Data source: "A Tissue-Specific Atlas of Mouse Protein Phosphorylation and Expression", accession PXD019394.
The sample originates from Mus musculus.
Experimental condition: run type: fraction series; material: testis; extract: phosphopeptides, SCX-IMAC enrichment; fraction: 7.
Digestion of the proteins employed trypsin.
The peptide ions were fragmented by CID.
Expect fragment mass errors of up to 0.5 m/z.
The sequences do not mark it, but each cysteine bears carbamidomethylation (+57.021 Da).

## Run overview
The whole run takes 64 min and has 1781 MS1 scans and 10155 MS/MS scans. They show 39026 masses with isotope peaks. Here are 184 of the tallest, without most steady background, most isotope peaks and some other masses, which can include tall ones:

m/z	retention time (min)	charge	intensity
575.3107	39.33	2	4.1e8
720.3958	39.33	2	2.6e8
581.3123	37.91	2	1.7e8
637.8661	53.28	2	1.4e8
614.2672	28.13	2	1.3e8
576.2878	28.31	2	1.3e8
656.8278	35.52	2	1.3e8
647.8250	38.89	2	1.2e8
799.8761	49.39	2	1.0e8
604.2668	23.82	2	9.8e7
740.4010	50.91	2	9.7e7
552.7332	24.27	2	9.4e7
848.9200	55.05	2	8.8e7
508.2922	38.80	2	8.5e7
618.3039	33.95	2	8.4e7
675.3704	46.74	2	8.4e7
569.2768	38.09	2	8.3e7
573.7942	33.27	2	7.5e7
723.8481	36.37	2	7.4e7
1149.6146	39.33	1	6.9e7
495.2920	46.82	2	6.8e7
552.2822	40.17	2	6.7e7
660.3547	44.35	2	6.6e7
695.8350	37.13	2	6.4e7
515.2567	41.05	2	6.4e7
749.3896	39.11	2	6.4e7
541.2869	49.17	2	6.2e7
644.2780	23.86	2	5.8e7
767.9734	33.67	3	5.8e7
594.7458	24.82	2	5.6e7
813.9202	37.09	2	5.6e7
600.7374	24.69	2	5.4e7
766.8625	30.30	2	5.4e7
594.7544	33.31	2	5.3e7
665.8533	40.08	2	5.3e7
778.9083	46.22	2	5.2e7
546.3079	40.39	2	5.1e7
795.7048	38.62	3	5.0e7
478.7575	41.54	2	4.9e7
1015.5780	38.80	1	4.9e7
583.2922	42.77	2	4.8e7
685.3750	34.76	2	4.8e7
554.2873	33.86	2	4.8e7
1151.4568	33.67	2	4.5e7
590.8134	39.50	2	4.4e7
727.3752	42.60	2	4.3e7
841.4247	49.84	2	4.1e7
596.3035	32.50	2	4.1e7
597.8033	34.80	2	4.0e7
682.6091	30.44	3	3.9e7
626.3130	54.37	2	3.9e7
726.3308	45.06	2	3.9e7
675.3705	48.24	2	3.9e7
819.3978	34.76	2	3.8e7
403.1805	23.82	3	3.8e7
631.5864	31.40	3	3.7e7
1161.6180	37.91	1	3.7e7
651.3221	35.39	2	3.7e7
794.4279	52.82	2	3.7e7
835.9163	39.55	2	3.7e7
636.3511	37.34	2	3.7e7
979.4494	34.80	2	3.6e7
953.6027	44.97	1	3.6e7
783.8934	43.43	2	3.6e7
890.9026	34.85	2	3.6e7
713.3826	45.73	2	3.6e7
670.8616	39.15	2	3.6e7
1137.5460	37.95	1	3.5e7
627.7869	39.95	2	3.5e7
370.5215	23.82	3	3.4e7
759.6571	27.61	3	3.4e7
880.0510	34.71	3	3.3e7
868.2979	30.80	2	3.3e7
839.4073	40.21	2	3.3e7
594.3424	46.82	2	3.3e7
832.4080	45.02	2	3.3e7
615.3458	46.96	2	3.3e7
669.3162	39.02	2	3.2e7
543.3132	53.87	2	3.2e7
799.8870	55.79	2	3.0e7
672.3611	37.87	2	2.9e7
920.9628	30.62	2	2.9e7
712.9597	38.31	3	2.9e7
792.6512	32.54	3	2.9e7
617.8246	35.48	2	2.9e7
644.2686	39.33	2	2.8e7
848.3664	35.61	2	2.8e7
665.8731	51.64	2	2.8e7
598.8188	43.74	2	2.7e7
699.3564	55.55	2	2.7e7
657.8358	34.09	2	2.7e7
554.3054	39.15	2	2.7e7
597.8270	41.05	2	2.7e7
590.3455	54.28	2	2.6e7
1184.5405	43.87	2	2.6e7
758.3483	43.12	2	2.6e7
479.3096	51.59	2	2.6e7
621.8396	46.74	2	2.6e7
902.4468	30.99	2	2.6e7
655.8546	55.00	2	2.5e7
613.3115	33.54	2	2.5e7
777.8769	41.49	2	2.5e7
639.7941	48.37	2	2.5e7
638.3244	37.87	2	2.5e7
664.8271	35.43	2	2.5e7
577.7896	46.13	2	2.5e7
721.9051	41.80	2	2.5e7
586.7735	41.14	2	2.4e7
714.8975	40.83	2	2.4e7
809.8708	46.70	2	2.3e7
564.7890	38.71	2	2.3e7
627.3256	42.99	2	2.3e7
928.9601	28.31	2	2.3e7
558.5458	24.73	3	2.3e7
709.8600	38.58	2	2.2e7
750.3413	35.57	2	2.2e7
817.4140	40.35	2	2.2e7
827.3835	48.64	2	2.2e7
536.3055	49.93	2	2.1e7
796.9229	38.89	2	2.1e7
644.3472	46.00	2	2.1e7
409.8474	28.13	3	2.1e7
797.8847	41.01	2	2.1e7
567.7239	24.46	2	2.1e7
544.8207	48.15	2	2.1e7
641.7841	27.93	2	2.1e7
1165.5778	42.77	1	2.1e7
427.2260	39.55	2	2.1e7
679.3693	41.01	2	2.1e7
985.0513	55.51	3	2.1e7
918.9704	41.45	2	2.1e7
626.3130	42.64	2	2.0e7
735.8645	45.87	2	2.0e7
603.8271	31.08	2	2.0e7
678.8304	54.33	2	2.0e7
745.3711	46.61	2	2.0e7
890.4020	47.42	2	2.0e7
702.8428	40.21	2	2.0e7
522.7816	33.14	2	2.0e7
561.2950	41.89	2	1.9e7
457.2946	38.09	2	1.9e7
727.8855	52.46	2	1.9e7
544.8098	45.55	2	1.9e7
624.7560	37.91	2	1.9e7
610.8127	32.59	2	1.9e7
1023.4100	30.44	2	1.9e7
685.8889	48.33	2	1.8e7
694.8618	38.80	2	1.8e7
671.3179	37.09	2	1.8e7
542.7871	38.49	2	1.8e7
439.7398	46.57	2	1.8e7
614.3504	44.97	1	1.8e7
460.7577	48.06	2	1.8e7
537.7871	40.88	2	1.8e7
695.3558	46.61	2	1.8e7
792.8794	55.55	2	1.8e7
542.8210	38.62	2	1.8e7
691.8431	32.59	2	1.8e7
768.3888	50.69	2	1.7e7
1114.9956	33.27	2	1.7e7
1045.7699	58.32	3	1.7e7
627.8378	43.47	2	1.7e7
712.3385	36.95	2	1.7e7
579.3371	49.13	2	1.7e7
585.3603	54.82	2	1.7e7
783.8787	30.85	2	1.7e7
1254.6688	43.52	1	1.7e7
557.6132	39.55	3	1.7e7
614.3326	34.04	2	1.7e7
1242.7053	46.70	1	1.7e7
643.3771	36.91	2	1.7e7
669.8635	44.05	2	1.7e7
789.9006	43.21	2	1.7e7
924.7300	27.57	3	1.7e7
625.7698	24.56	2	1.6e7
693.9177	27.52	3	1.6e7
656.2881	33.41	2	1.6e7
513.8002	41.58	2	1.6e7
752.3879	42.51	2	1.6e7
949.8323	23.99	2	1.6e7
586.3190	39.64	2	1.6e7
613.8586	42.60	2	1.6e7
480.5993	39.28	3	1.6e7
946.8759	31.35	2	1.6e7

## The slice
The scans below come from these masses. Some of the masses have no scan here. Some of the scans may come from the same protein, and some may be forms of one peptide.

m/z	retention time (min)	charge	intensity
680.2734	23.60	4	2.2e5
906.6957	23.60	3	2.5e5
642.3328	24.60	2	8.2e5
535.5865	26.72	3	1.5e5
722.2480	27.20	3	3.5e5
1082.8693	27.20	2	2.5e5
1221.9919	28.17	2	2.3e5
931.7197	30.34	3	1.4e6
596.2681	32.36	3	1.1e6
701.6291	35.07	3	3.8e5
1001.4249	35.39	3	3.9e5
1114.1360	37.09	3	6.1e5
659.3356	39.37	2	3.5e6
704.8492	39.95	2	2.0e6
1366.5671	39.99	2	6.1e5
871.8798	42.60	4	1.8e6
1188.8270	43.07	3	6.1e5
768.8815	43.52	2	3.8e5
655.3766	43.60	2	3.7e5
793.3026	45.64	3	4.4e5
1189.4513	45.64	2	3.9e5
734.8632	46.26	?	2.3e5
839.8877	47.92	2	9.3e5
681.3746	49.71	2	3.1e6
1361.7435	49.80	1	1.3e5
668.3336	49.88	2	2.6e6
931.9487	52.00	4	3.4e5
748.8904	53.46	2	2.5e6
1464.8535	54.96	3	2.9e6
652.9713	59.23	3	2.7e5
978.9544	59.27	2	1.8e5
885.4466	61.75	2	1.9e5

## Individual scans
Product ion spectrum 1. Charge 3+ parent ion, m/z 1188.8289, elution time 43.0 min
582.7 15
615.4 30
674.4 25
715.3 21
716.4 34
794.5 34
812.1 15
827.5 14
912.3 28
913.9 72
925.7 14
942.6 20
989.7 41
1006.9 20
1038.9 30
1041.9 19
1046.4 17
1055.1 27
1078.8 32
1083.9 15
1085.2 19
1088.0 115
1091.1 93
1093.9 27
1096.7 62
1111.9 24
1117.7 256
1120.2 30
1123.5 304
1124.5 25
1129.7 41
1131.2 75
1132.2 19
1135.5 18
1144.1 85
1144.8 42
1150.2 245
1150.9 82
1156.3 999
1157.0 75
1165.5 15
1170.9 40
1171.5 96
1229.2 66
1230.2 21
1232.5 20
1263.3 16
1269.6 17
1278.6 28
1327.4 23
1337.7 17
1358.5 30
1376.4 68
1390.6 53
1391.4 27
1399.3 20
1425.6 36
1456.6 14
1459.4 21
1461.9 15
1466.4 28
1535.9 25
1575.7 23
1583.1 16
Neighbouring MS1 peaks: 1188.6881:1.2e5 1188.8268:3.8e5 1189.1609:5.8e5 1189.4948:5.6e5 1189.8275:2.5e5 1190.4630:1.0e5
Peptide: RQGLAETSS[Phospho]PVAIS[Phospho]LRS[Phospho]DGS[Phospho]ENLCTPQQSR
Probability correct: 0.40
Other possibilities: RQGLAETS[Phospho]SPVAIS[Phospho]LRS[Phospho]DGS[Phospho]ENLCTPQQSR [0.10]; RQGLAET[Phospho]SSPVAIS[Phospho]LRS[Phospho]DGS[Phospho]ENLCTPQQSR [0.05]
Identified fragments for the first candidate: 615.4 = y5, 716.4 = y6, 989.7 = y8, 1088.0 = y17++, 1144.1 = y18++, 1390.6 = b13, 913.9 = b16++, 1055.1 = b18++, 1358.5 = y12-H3PO4, 1038.9 = y17-H3PO4++, 1229.2 = y21-H3PO4++, 1117.7 = b20-H3PO4++, 1376.4 = b24-H3PO4++, 1171.5 = y19-NH3++ or y19-H2O++, 1156.3 = precursor-H3PO4+++, 1391.4 = b13 iso1

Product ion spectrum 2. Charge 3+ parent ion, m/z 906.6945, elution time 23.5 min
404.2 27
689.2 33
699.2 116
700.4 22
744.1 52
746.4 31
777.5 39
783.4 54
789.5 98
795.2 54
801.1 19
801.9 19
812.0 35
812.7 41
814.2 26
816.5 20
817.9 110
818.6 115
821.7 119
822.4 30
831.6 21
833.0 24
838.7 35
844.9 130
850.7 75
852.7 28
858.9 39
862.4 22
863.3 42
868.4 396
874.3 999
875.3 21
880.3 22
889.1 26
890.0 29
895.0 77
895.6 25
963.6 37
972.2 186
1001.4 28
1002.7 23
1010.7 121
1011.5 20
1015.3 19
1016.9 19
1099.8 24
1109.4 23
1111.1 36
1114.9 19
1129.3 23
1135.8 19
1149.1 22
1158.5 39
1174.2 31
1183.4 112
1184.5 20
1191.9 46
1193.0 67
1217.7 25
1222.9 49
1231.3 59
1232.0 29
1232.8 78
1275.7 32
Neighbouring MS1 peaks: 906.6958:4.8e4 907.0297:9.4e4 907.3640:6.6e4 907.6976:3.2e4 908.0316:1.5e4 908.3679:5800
Peptide: PAS[Phospho]PGAQSPKDDNEDNSNDGTHPCK
Probability correct: 0.90
Other possibilities: PASPGAQS[Phospho]PKDDNEDNSNDGTHPCK [0.10]
Identified fragments for the first candidate: 404.2 = y3, 699.2 = y6, 972.2 = y17++, 1275.7 = y23++, 1010.7 = b19++, 844.9 = y23-H2O+++, 868.4 = y24-H2O+++, 746.4 = b15-H3PO4++, 1183.4 = y22-NH3++ or y22-H2O++, 874.3 = precursor-H3PO4+++, 700.4 = y6 iso1

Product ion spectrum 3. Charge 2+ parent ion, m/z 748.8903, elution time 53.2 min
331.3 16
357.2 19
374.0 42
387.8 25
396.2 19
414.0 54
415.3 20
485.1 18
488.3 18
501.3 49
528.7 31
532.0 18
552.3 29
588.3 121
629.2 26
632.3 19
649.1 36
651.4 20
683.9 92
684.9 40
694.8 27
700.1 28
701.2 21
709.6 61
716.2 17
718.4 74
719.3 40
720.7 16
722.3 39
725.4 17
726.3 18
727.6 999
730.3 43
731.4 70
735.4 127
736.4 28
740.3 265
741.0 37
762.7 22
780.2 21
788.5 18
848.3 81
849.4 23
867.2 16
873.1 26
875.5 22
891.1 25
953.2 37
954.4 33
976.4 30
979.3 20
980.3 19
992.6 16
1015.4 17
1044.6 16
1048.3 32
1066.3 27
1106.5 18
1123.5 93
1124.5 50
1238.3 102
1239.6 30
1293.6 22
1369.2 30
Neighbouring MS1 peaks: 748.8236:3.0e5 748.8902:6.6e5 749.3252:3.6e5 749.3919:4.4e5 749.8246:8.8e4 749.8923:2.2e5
Peptide: [Carbamyl]-SKDFQLFSSPLGK
Probability correct: 0.90
Identified fragments: 414.0 = y4, 501.3 = y5, 588.3 = y6, 735.4 = y7, 848.3 = y8, 976.4 = y9, 1123.5 = y10, 1238.3 = y11, 683.9 = y12++, 374.0 = b3, 649.1 = b5, 1293.6 = b11, 718.4 = y7-NH3, 1066.3 = b9-NH3, 719.3 = y7-NH3 iso1, 736.4 = y7 iso1, 849.4 = y8 iso1, 1124.5 = y10 iso1

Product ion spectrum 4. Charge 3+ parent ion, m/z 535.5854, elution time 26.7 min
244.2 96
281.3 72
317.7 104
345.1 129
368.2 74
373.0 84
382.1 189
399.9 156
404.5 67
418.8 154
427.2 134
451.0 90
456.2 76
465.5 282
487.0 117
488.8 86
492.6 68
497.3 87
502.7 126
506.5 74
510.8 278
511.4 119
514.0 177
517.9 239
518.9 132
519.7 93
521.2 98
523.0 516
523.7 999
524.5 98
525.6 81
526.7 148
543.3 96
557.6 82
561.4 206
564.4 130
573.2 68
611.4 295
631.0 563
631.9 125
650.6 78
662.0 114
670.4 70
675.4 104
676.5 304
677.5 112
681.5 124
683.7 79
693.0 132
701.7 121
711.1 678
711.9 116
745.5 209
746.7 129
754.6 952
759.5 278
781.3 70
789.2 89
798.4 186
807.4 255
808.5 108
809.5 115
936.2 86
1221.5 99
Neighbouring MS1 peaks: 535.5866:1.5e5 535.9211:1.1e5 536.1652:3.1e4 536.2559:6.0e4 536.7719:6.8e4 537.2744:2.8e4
Peptide: PSAKPSTEMDTDTPK
Probability correct: 0.99
Identified fragments: 244.2 = y2, 345.1 = y3, 561.4 = y5, 281.3 = y5++, 676.5 = y6, 807.4 = y7, 404.5 = y7++, 519.7 = y9++, 1221.5 = y11, 611.4 = y11++, 675.4 = y12++, 711.1 = y13++, 754.6 = y14++, 798.4 = b8, 399.9 = b8++, 465.5 = b9++, 523.0 = b10++, 573.2 = b11++, 631.0 = b12++, 681.5 = b13++, 543.3 = y5-H2O, 781.3 = b8-NH3, 456.2 = b9-H2O++, 564.4 = b11-H2O++, 677.5 = y6 iso1, 808.5 = y7 iso1

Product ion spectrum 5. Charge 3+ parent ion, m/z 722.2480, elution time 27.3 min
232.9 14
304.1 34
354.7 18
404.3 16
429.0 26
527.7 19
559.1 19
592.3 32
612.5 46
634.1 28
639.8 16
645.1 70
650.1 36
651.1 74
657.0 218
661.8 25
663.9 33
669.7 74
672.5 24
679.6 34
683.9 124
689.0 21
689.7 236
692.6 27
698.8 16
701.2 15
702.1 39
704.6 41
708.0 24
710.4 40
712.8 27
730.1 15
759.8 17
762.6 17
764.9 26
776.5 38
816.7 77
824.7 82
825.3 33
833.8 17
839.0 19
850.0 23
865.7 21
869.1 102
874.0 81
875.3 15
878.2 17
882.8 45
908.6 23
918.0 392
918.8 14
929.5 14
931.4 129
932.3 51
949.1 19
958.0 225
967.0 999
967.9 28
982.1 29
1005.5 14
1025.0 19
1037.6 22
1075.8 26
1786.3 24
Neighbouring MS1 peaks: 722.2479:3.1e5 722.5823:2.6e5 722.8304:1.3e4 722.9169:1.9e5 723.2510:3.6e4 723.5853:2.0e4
Peptide: TMADNS[Phospho]S[Phospho]DEYEEDNKEK
Probability correct: 0.95
Identified fragments: 592.3 = y9++, 650.1 = y10++, 816.7 = y12++, 874.0 = y13++, 931.4 = y14++, 967.0 = y15++, 645.1 = y15+++, 304.1 = b3, 982.1 = b8, 702.1 = b11++, 918.0 = y15-H3PO4++, 958.0 = y15-H2O++, 824.7 = b13++ or y13-H3PO4++, 689.7 = precursor-H3PO4+++

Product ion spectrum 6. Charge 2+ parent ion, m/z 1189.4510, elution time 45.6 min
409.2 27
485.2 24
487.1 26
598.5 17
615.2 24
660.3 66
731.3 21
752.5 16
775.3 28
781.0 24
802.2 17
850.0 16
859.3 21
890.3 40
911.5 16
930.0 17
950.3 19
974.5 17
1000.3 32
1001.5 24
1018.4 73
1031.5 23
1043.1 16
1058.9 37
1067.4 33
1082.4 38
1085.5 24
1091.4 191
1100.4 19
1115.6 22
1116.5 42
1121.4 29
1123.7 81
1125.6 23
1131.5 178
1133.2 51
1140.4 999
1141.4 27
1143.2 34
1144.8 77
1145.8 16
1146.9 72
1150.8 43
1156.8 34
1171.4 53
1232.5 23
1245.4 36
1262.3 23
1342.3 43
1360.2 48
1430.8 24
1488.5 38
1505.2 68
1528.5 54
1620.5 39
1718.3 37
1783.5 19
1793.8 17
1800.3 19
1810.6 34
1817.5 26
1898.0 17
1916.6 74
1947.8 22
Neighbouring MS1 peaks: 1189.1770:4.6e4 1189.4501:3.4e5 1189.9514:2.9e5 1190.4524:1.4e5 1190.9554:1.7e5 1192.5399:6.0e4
Peptide: LMHDAS[Phospho]DS[Phospho]EVDQDDVVEWK
Probability correct: 0.99
Identified fragments: 660.3 = y5, 775.3 = y6, 890.3 = y7, 1018.4 = y8, 1232.5 = y10, 1528.5 = y12, 1810.6 = y14, 1245.4 = b10, 1360.2 = b11, 1488.5 = b12, 1718.3 = b14, 1817.5 = b15, 1916.6 = b16, 1000.3 = y8-H2O, 1783.5 = y15-H3PO4, 1123.7 = y18-H2O++, 1262.3 = b11-H3PO4, 1342.3 = b11-H2O, 1620.5 = b14-H3PO4, 1947.8 = b17-H3PO4, 1140.4 = precursor-H3PO4++

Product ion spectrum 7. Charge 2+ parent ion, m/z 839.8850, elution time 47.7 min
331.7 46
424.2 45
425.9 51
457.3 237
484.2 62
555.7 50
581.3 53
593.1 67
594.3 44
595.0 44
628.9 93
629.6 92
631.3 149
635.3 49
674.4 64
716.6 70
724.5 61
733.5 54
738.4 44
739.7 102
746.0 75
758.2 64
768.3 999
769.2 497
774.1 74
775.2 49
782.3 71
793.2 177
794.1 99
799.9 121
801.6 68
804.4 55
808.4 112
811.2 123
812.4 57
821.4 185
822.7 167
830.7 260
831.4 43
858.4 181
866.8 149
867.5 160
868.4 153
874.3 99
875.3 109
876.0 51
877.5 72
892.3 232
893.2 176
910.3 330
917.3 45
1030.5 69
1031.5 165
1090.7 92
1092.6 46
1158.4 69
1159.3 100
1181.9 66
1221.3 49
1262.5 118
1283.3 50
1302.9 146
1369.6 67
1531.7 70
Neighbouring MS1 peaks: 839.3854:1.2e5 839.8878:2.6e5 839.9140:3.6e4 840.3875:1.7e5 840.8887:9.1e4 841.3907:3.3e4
Peptide: ESSSEQYVPDVFYK at M+1
Probability correct: 0.90
Identified fragments: 457.3 = y3, 768.3 = y6, 867.5 = y7, 1030.5 = y8, 1158.4 = y9, 811.2 = b7, 910.3 = b8, 1221.3 = b11, 631.3 = b6-NH3, 793.2 = b7-H2O, 892.3 = b8-H2O, 769.2 = y6 iso1, 794.1 = b7-H2O iso1

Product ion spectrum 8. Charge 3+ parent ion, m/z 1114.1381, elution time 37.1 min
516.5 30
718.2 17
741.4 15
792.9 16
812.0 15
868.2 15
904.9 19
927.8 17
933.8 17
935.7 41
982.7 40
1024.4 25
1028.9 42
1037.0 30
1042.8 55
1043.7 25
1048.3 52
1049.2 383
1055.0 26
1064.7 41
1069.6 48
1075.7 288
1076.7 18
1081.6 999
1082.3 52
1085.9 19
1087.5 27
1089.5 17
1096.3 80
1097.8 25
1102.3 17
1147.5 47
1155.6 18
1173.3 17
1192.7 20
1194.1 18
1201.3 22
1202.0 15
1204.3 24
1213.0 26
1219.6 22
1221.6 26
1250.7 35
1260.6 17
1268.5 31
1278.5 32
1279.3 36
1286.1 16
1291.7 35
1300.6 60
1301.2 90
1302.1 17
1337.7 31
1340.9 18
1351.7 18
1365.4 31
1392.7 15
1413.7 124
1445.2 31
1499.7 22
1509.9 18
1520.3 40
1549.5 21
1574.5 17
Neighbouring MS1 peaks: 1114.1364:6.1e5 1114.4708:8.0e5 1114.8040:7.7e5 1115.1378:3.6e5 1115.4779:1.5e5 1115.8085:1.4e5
Peptide: GLNEEVVTGS[Phospho]GKNS[Phospho]WKSETEGGESSDSQGPK
Probability correct: 0.45
Other possibilities: GLNEEVVTGSGKNS[Phospho]WKS[Phospho]ETEGGESSDSQGPK [0.15]; GLNEEVVTGS[Phospho]GKNSWKS[Phospho]ETEGGESSDSQGPK [0.10]; GLNEEVVT[Phospho]GS[Phospho]GKNSWKSETEGGESSDSQGPK [0.10]
Identified fragments for the first candidate: 1278.5 = y13, 1221.6 = y22++, 1300.6 = y24++, 1365.4 = b13, 1082.3 = b19++, 1268.5 = b23++, 1301.2 = y25-H3PO4++, 1049.2 = b10-NH3, 982.7 = b18-H3PO4++, 1097.8 = b20-H3PO4++, 1219.6 = b23-H3PO4++, 1081.6 = precursor-H3PO4+++

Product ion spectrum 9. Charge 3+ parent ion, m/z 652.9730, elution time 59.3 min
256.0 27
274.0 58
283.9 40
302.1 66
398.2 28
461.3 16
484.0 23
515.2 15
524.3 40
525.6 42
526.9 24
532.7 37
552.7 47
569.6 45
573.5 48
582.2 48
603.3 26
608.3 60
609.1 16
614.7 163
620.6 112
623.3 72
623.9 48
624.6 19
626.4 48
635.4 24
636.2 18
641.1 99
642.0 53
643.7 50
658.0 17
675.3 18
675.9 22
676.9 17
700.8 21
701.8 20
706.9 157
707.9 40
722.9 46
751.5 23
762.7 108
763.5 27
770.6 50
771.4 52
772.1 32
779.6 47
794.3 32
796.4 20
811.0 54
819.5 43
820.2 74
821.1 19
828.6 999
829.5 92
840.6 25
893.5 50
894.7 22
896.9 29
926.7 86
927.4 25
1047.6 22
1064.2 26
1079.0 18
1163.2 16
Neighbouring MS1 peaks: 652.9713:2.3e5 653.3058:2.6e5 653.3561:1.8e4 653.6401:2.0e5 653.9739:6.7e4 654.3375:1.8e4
Peptide: DWNES[Phospho]PVRVWVNTFK
Probability correct: 0.99
Identified fragments: 608.3 = y5, 794.3 = y6, 893.5 = y7, 525.6 = y8++, 623.3 = y10++, 706.9 = y11++, 771.4 = y12++, 828.6 = y13++, 302.1 = b2, 532.7 = b8++, 779.6 = y13-H3PO4++, 484.0 = b8-H3PO4++, 626.4 = b10-H3PO4++, 675.9 = b11-H3PO4++, 274.0 = a2, 614.7 = y14+++ or y10-H2O++, 762.7 = y12-H2O++ or y12-NH3++, 620.6 = precursor-H3PO4+++, 609.1 = y5 iso1, 894.7 = y7 iso1

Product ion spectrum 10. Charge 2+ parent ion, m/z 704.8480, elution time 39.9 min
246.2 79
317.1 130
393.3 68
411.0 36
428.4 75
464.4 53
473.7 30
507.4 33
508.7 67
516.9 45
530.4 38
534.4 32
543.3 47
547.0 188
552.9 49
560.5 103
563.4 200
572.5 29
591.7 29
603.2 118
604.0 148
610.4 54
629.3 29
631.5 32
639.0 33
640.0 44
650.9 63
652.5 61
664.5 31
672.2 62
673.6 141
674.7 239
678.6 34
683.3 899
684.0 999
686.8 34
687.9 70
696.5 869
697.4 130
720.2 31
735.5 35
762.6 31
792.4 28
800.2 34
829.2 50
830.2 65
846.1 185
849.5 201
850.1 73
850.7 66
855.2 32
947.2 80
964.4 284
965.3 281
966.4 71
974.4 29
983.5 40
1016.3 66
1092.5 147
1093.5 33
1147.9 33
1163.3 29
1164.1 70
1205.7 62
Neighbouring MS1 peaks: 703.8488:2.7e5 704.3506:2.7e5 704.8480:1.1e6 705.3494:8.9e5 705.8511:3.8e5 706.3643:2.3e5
Peptide: [Carbamyl]-CLKDGGGDVAFVK
Probability correct: 0.90
Identified fragments: 246.2 = y2, 393.3 = y3, 464.4 = y4, 563.4 = y5, 735.5 = y7, 792.4 = y8, 849.5 = y9, 964.4 = y10, 1092.5 = y11, 547.0 = y11++, 1205.7 = y12, 603.2 = y12++, 317.1 = b2, 543.3 = b4-NH3, 829.2 = b8-NH3, 1093.5 = y11 iso1

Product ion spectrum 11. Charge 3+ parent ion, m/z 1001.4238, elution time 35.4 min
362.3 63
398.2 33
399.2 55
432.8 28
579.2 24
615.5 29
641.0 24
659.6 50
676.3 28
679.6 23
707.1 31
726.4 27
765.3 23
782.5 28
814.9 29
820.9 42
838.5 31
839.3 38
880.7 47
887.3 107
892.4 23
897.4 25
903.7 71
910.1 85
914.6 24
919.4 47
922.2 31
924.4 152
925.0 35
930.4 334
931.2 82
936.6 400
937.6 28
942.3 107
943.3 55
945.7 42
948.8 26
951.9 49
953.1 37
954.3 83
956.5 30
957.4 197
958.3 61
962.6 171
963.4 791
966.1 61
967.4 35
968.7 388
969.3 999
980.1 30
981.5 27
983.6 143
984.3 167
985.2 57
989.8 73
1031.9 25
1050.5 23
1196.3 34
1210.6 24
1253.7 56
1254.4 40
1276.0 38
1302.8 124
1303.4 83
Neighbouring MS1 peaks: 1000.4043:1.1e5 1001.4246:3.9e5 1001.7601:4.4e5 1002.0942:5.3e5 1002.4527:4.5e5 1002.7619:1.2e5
Peptide: NQRPSS[Phospho]MVSETS[Phospho]T[Phospho]AGTTSTLEAKPGPK
Probability correct: 0.10
Other possibilities: NQRPSS[Phospho]MVSET[Phospho]S[Phospho]TAGTTSTLEAKPGPK [0.10]; NQRPSS[Phospho]MVS[Phospho]ETS[Phospho]TAGTTSTLEAKPGPK [0.05]; NQRPSS[Phospho]MVSET[Phospho]ST[Phospho]AGTTSTLEAKPGPK [0.05]
Identified fragments for the first candidate: 398.2 = y4, 726.4 = y7, 679.6 = y14++, 1210.6 = y22++, 399.2 = b3, 887.3 = b15++, 1031.9 = b18++, 1303.4 = b23++, 919.4 = y18-H3PO4++, 1050.5 = b9-NH3, 838.5 = b15-H3PO4++, 1302.8 = y24++ or b24-H3PO4++

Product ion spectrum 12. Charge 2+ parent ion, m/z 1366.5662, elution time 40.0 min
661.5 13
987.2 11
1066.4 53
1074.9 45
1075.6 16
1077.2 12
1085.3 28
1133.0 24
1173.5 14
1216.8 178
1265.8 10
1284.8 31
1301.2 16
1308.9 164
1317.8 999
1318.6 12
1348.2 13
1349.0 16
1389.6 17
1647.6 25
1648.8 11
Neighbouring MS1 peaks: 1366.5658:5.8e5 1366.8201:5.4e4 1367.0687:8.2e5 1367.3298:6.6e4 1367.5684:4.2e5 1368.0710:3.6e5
Peptide: SDVS[Phospho]DQEEDEESERCPVSINLSK
Probability correct: 0.75
Other possibilities: S[Phospho]DVSDQEEDEESERCPVSINLSK [0.15]
Identified fragments for the first candidate: 1173.5 = y10, 1647.6 = y14, 1074.9 = y18++, 1133.0 = y19++, 1085.3 = b9, 1216.8 = y21-H3PO4++, 987.2 = b9-H3PO4, 1317.8 = precursor-H3PO4++

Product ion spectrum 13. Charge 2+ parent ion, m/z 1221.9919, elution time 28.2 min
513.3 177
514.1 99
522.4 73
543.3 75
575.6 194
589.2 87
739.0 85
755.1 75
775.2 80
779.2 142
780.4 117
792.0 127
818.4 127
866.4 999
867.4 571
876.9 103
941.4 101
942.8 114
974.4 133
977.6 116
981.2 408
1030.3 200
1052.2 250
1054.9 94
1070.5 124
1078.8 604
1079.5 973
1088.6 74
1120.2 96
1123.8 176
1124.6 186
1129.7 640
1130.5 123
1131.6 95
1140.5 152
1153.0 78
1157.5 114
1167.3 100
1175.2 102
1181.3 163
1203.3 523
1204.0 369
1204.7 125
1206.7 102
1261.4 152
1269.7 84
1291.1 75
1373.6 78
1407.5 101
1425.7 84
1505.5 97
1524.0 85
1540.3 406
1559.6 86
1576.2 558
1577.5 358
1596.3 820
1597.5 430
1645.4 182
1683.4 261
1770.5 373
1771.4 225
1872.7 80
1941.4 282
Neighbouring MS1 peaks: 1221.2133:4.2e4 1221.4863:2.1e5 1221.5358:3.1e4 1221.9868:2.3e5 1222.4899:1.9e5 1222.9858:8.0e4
Peptide: SPTPSTTSSPCASEADSGEEECR at M+1
Probability correct: 0.99
Identified fragments: 779.2 = y6, 981.2 = y8, 1052.2 = y9, 1181.3 = y10, 1596.3 = y14, 1683.4 = y15, 1770.5 = y16, 1030.3 = y19++, 1078.8 = y20++, 1129.7 = y21++, 1261.4 = b13, 1120.2 = y21-H2O++, 1645.4 = b17-H2O, 1597.5 = y14 iso1, 1771.4 = y16 iso1

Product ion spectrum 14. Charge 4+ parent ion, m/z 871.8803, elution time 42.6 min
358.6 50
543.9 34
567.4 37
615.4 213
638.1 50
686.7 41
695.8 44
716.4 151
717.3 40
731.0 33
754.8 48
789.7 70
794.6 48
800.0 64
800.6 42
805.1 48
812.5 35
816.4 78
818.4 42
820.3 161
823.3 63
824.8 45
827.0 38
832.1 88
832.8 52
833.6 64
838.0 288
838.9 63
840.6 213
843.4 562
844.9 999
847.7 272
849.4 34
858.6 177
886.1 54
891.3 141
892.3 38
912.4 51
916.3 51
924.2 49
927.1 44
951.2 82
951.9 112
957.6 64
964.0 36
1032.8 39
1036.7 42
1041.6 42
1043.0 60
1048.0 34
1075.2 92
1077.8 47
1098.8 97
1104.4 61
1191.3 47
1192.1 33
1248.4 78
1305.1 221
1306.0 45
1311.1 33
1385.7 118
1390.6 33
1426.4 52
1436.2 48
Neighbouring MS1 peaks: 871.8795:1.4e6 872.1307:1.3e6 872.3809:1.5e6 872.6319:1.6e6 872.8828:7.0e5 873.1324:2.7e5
Peptide: RQGLAETSS[Phospho]PVAISLRS[Phospho]DGS[Phospho]ENLCTPQQSR
Probability correct: 0.45
Other possibilities: RQGLAETSS[Phospho]PVAIS[Phospho]LRSDGS[Phospho]ENLCTPQQSR [0.10]; RQGLAETS[Phospho]SPVAISLRS[Phospho]DGS[Phospho]ENLCTPQQSR [0.10]; RQGLAETSS[Phospho]PVAIS[Phospho]LRS[Phospho]DGSENLCTPQQSR [0.10]
Identified fragments for the first candidate: 615.4 = y5, 716.4 = y6, 1048.0 = y17++, 843.4 = b8, 1390.6 = b13, 1305.1 = b23++, 1075.2 = b28+++, 858.6 = y7-H2O, 912.4 = b9-H3PO4, 838.0 = b23-H3PO4+++, 891.3 = b24-H3PO4+++, 847.7 = precursor-H3PO4++++, 717.3 = y6 iso1

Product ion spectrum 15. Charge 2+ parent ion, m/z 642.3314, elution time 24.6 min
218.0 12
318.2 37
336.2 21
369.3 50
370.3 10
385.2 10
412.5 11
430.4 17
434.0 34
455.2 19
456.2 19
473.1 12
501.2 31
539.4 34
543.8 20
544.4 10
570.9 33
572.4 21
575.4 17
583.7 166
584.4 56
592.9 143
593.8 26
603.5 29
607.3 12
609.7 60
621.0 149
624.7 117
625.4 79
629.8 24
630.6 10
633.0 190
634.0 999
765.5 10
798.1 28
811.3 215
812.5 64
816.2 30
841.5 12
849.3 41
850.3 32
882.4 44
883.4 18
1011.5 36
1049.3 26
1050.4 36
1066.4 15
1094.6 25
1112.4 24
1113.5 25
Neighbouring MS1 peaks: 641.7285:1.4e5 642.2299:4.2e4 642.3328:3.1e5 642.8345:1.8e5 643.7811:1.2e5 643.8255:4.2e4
Peptide: [Carbamyl]-KTEAPAAAGPEAK
Probability correct: 0.90
Identified fragments: 501.2 = y5, 572.4 = y6, 811.3 = y9, 882.4 = y10, 1011.5 = y11, 1112.4 = y12, 1066.4 = b11, 625.4 = y7-H2O, 1094.6 = y12-H2O, 633.0 = precursor-H2O++, 812.5 = y9 iso1, 883.4 = y10 iso1

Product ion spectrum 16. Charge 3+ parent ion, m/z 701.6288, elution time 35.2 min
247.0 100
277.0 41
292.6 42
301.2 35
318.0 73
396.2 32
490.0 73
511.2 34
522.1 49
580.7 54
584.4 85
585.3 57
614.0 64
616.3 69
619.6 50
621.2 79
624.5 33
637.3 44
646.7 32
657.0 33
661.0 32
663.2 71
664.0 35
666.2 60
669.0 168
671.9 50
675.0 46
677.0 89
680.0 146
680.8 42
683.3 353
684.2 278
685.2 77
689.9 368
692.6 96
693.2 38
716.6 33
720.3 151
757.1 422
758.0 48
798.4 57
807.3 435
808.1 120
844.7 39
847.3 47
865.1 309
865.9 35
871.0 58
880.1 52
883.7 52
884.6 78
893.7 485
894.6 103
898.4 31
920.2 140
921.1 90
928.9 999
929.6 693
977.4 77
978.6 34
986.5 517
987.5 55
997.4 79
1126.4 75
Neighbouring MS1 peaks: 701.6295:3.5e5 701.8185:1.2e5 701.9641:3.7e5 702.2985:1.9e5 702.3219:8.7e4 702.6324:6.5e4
Peptide: MDAGDTFPATEESS[Phospho]PPKSR
Probability correct: 0.70
Other possibilities: MDAGDTFPATEES[Phospho]SPPKSR [0.20]; MDAGDTFPAT[Phospho]EESSPPKSR [0.05]
Identified fragments for the first candidate: 584.4 = y5, 683.3 = y12++, 757.1 = y13++, 807.3 = y14++, 865.1 = y15++, 893.7 = y16++, 928.9 = y17++, 986.5 = y18++, 247.0 = b2, 318.0 = b3, 490.0 = b5, 677.0 = b13++, 880.1 = y17-H3PO4++, 720.3 = b7-H2O, 920.2 = y17-H2O++ or y17-NH3++, 669.0 = precursor-H3PO4+++

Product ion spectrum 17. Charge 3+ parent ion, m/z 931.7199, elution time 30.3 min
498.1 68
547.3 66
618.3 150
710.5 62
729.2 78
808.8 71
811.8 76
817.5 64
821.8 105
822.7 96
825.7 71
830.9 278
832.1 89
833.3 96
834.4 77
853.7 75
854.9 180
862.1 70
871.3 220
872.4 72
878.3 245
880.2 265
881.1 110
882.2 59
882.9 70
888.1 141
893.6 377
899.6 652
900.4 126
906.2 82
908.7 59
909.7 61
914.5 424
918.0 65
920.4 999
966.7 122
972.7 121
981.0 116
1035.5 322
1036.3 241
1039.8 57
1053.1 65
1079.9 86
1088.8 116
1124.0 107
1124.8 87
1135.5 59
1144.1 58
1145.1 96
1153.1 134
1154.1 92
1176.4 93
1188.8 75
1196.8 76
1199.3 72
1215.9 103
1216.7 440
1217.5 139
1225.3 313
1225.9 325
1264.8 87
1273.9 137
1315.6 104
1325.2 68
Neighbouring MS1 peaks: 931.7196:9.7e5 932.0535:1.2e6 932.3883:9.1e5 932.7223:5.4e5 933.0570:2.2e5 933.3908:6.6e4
Peptide: SGSLGSSNGDS[Phospho]DTEREVSDSQAGQNTK
Probability correct: 0.60
Other possibilities: SGSLGSS[Phospho]NGDSDTEREVSDSQAGQNTK [0.25]; SGSLGS[Phospho]SNGDSDTEREVSDSQAGQNTK [0.05]
Identified fragments for the first candidate: 547.3 = y5, 618.3 = y6, 833.3 = y8, 1035.5 = y10, 710.5 = y13++, 825.7 = y15++, 882.9 = y16++, 966.7 = y17++, 1153.1 = y21++, 1196.8 = y22++, 1225.3 = y23++, 854.9 = y24+++, 1325.2 = y25++, 880.2 = b17++, 981.0 = b19++, 1088.8 = b21++, 1124.0 = b22++, 1216.7 = b24++, 1273.9 = b25++, 914.5 = b18-H2O++, 1039.8 = b21-H3PO4++, 1036.3 = y10 iso1

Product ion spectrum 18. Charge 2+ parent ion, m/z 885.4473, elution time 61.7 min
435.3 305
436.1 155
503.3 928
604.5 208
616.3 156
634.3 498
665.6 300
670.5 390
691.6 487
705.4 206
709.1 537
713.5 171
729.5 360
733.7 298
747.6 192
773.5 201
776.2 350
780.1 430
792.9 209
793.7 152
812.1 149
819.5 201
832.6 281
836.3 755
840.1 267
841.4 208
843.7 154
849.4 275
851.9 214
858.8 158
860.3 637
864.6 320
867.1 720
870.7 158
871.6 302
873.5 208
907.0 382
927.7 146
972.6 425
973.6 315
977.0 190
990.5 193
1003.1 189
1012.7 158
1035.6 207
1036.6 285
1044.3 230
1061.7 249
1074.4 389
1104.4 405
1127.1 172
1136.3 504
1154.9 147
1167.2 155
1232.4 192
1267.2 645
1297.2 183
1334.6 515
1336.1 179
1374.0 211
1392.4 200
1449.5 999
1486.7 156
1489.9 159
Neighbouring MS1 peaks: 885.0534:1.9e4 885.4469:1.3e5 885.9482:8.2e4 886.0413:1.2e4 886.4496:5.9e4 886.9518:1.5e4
Peptide: [Gln->pyro-Glu]-QLQEQVAQDLMSLQR
Probability correct: 0.90
Identified fragments: 503.3 = y4, 634.3 = y5, 990.5 = y8, 773.5 = y13++, 709.1 = b6, 780.1 = b7, 1136.3 = b10, 1267.2 = b11, 1044.3 = y9-NH3, 1449.5 = b13-H2O

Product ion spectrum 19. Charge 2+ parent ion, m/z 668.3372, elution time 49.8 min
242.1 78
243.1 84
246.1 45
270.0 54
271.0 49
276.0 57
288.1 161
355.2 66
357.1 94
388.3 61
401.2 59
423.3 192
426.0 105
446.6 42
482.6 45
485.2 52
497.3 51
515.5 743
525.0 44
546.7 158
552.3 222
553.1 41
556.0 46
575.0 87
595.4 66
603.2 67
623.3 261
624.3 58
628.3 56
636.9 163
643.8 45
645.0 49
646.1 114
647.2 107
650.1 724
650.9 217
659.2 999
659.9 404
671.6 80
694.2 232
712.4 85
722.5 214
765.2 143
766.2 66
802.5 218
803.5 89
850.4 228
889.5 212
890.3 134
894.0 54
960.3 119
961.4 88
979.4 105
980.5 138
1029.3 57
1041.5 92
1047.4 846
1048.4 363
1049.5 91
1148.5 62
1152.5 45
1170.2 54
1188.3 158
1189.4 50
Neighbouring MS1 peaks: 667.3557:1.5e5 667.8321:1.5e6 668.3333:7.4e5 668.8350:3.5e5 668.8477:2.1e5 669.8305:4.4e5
Peptide: ELLEQVAEFEK at M+1
Probability correct: 0.90
Identified fragments: 276.0 = y2, 423.3 = y3, 552.3 = y4, 623.3 = y5, 722.5 = y6, 850.4 = y7, 426.0 = y7++, 979.4 = y8, 603.2 = y10++, 243.1 = b2, 485.2 = b4, 712.4 = b6, 595.4 = b5-H2O, 694.2 = b6-H2O, 1041.5 = b9-H2O, 659.2 = precursor-H2O++, 553.1 = y4 iso1, 624.3 = y5 iso1

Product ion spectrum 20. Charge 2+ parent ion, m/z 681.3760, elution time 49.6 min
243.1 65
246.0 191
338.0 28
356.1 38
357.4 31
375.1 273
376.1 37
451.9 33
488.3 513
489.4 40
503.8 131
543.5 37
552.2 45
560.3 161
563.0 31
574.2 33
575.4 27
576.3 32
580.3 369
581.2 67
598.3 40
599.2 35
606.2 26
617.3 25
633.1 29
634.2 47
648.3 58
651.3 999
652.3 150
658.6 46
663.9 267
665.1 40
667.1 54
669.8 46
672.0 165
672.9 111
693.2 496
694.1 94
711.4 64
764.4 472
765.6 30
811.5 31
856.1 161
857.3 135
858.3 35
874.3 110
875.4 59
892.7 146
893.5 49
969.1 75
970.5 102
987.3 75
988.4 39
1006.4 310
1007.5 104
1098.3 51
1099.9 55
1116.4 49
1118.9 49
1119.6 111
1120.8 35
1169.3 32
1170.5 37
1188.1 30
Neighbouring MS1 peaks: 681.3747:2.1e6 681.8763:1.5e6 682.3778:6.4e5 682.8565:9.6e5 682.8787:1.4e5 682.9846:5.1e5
Peptide: ELINQIYLEAR
Probability correct: 0.99
Identified fragments: 246.0 = y2, 375.1 = y3, 488.3 = y4, 651.3 = y5, 764.4 = y6, 892.7 = y7, 1006.4 = y8, 503.8 = y8++, 1119.6 = y9, 560.3 = y9++, 243.1 = b2, 356.1 = b3, 598.3 = b5, 711.4 = b6, 874.3 = b7, 1116.4 = b9, 634.2 = y5-NH3, 338.0 = b3-H2O, 580.3 = b5-H2O, 693.2 = b6-H2O, 970.5 = b8-NH3, 1170.5 = b10-NH3, 672.0 = precursor-H2O++, 376.1 = y3 iso1, 489.4 = y4 iso1, 652.3 = y5 iso1, 694.1 = b6-H2O iso1, 765.6 = y6 iso1, 1007.5 = y8 iso1

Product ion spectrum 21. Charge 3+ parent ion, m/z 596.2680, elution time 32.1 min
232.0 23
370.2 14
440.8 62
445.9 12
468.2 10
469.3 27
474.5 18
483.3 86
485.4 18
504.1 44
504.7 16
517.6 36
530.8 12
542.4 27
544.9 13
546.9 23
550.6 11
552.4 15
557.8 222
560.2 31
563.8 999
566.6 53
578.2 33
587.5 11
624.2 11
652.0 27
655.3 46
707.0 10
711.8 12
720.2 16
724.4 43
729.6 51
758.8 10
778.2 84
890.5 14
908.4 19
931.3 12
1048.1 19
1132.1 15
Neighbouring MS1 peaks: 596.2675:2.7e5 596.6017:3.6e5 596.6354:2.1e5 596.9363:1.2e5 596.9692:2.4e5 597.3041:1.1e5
Peptide: RVTNAIS[Phospho]PESS[Phospho]PGVGR
Probability correct: 0.75
Other possibilities: RVTNAIS[Phospho]PES[Phospho]SPGVGR [0.10]
Identified fragments for the first candidate: 232.0 = y2, 483.3 = y9++, 566.6 = y10++, 542.4 = b5, 655.3 = b6, 778.2 = b14++, 517.6 = y10-H3PO4++, 557.8 = y10-H2O++, 724.4 = b7-H3PO4, 729.6 = b14-H3PO4++, 563.8 = precursor-H3PO4+++

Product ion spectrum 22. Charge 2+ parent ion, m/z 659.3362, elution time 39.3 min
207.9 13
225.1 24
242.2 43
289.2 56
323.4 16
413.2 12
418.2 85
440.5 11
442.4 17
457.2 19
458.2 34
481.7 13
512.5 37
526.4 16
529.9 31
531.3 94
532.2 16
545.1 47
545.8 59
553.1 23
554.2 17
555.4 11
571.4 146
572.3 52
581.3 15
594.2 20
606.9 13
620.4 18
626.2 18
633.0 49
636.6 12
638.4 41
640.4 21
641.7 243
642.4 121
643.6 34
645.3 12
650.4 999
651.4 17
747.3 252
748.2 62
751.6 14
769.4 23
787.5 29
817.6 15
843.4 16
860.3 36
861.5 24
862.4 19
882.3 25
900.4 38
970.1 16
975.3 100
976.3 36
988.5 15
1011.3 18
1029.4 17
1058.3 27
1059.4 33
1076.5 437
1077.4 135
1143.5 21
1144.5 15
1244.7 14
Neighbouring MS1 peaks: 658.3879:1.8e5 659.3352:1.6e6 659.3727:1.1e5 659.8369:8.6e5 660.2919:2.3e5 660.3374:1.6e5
Peptide: LQTDISELENR
Probability correct: 0.99
Identified fragments: 289.2 = y2, 418.2 = y3, 531.3 = y4, 747.3 = y6, 860.3 = y7, 975.3 = y8, 1076.5 = y9, 242.2 = b2, 458.2 = b4, 571.4 = b5, 787.5 = b7, 900.4 = b8, 1143.5 = b10, 1059.4 = y9-NH3, 529.9 = y9-H2O++, 225.1 = b2-NH3, 553.1 = b5-H2O, 640.4 = b6-H2O, 769.4 = b7-H2O, 882.3 = b8-H2O, 650.4 = precursor-H2O++, 532.2 = y4 iso1, 572.3 = b5 iso1, 748.2 = y6 iso1, 976.3 = y8 iso1, 1077.4 = y9 iso1, 1144.5 = b10 iso1

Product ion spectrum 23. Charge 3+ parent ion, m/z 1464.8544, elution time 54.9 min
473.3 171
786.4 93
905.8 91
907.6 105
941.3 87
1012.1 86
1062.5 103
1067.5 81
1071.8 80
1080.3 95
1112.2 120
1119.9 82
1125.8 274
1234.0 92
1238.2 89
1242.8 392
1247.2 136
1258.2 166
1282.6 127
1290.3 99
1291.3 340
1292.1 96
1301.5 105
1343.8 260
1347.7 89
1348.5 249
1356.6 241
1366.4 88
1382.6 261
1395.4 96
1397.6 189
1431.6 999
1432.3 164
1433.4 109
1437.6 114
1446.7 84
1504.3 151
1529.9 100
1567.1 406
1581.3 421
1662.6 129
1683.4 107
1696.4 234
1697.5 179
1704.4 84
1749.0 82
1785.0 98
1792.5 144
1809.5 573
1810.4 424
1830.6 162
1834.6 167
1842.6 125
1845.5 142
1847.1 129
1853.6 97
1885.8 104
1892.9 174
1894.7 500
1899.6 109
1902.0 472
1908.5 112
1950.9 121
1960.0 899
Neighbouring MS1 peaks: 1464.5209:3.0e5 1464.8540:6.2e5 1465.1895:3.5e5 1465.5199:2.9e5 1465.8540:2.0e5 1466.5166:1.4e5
Peptide: no reliable match

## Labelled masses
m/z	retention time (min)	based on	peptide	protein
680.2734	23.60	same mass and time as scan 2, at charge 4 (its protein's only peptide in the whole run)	PAS[Phospho]PGAQSPKDDNEDNSNDGTHPCK (site uncertain)	Phf10 (rests on one peptide)
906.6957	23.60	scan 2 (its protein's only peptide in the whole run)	PAS[Phospho]PGAQSPKDDNEDNSNDGTHPCK (site uncertain)	Phf10 (rests on one peptide)
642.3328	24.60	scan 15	[Carbamyl]-KTEAPAAAGPEAK	Basp1
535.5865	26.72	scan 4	PSAKPSTEMDTDTPK	Setd2
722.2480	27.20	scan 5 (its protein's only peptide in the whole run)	TMADNS[Phospho]S[Phospho]DEYEEDNKEK	Ift46 (rests on one peptide)
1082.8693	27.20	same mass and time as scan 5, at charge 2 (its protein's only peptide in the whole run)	TMADNS[Phospho]S[Phospho]DEYEEDNKEK	Ift46 (rests on one peptide)
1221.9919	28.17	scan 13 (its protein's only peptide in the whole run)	SPTPSTTSSPCASEADSGEEECR at M+1	Ssh2 (rests on one peptide)
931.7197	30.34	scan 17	SGSLGSSNGDS[Phospho]DTEREVSDSQAGQNTK (site uncertain)	Hirip3
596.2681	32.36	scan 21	RVTNAIS[Phospho]PESS[Phospho]PGVGR (site uncertain)	Pcm1
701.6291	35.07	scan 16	MDAGDTFPATEESS[Phospho]PPKSR (site uncertain)	Setd2
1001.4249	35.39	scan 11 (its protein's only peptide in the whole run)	NQRPSS[Phospho]MVSETS[Phospho]T[Phospho]AGTTSTLEAKPGPK (only a guess)	Plekha7, if the peptide is right (rests on one peptide)
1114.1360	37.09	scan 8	GLNEEVVTGS[Phospho]GKNS[Phospho]WKSETEGGESSDSQGPK (site uncertain)	Ddx4
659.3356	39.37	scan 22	LQTDISELENR	Lztfl1
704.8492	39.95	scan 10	[Carbamyl]-CLKDGGGDVAFVK	Tf
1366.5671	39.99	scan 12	SDVS[Phospho]DQEEDEESERCPVSINLSK (site uncertain)	Pcm1
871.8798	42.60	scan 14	RQGLAETSS[Phospho]PVAISLRS[Phospho]DGS[Phospho]ENLCTPQQSR (only a guess)	Pcm1, if the peptide is right
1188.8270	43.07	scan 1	RQGLAETSS[Phospho]PVAIS[Phospho]LRS[Phospho]DGS[Phospho]ENLCTPQQSR (only a guess)	Pcm1, if the peptide is right
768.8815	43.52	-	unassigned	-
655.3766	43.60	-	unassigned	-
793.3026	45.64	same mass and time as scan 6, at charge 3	LMHDAS[Phospho]DS[Phospho]EVDQDDVVEWK	Adnp
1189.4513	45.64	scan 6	LMHDAS[Phospho]DS[Phospho]EVDQDDVVEWK	Adnp
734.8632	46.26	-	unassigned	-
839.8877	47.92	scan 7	ESSSEQYVPDVFYK at M+1	-
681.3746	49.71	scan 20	ELINQIYLEAR	Ddx4
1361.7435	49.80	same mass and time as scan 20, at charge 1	ELINQIYLEAR	Ddx4
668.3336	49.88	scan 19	ELLEQVAEFEK at M+1	Lztfl1
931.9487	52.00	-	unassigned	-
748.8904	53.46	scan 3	[Carbamyl]-SKDFQLFSSPLGK	Tf
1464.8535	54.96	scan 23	unassigned	-
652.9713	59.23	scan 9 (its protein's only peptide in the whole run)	DWNES[Phospho]PVRVWVNTFK	Myo9a (rests on one peptide)
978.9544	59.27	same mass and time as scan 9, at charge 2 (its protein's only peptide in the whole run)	DWNES[Phospho]PVRVWVNTFK	Myo9a (rests on one peptide)
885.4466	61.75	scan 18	[Gln->pyro-Glu]-QLQEQVAQDLMSLQR	Syne2

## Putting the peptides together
- Scans 3 and 10: 2 peptides of Serotransferrin (Tf, Q921I1). These scans cover residues 213-225 and 298-310 of its 697 residues.
- Scans 4 and 16: 2 peptides of Histone-lysine N-methyltransferase SETD2 (Setd2, E9Q5F9). These scans cover residues 119-137 and 1834-1848 of its 2537 residues.
- Scans 8 and 20: 2 peptides of ATP-dependent RNA helicase DDX4 (Ddx4, Q61496). These scans cover residues 186-216 and 349-359 of its 702 residues.
- Scans 12 and 21: 2 peptides of Pericentriolar material 1 protein (Pcm1, Q9R0L6). These scans cover residues 59-74 and 1766-1788 of its 2025 residues. Scans 1 and 14 may belong here too.
- Scans 19 and 22: 2 peptides of Leucine zipper transcription factor-like protein 1 (Lztfl1, Q9JHQ5). These scans cover residues 98-119 of its 299 residues.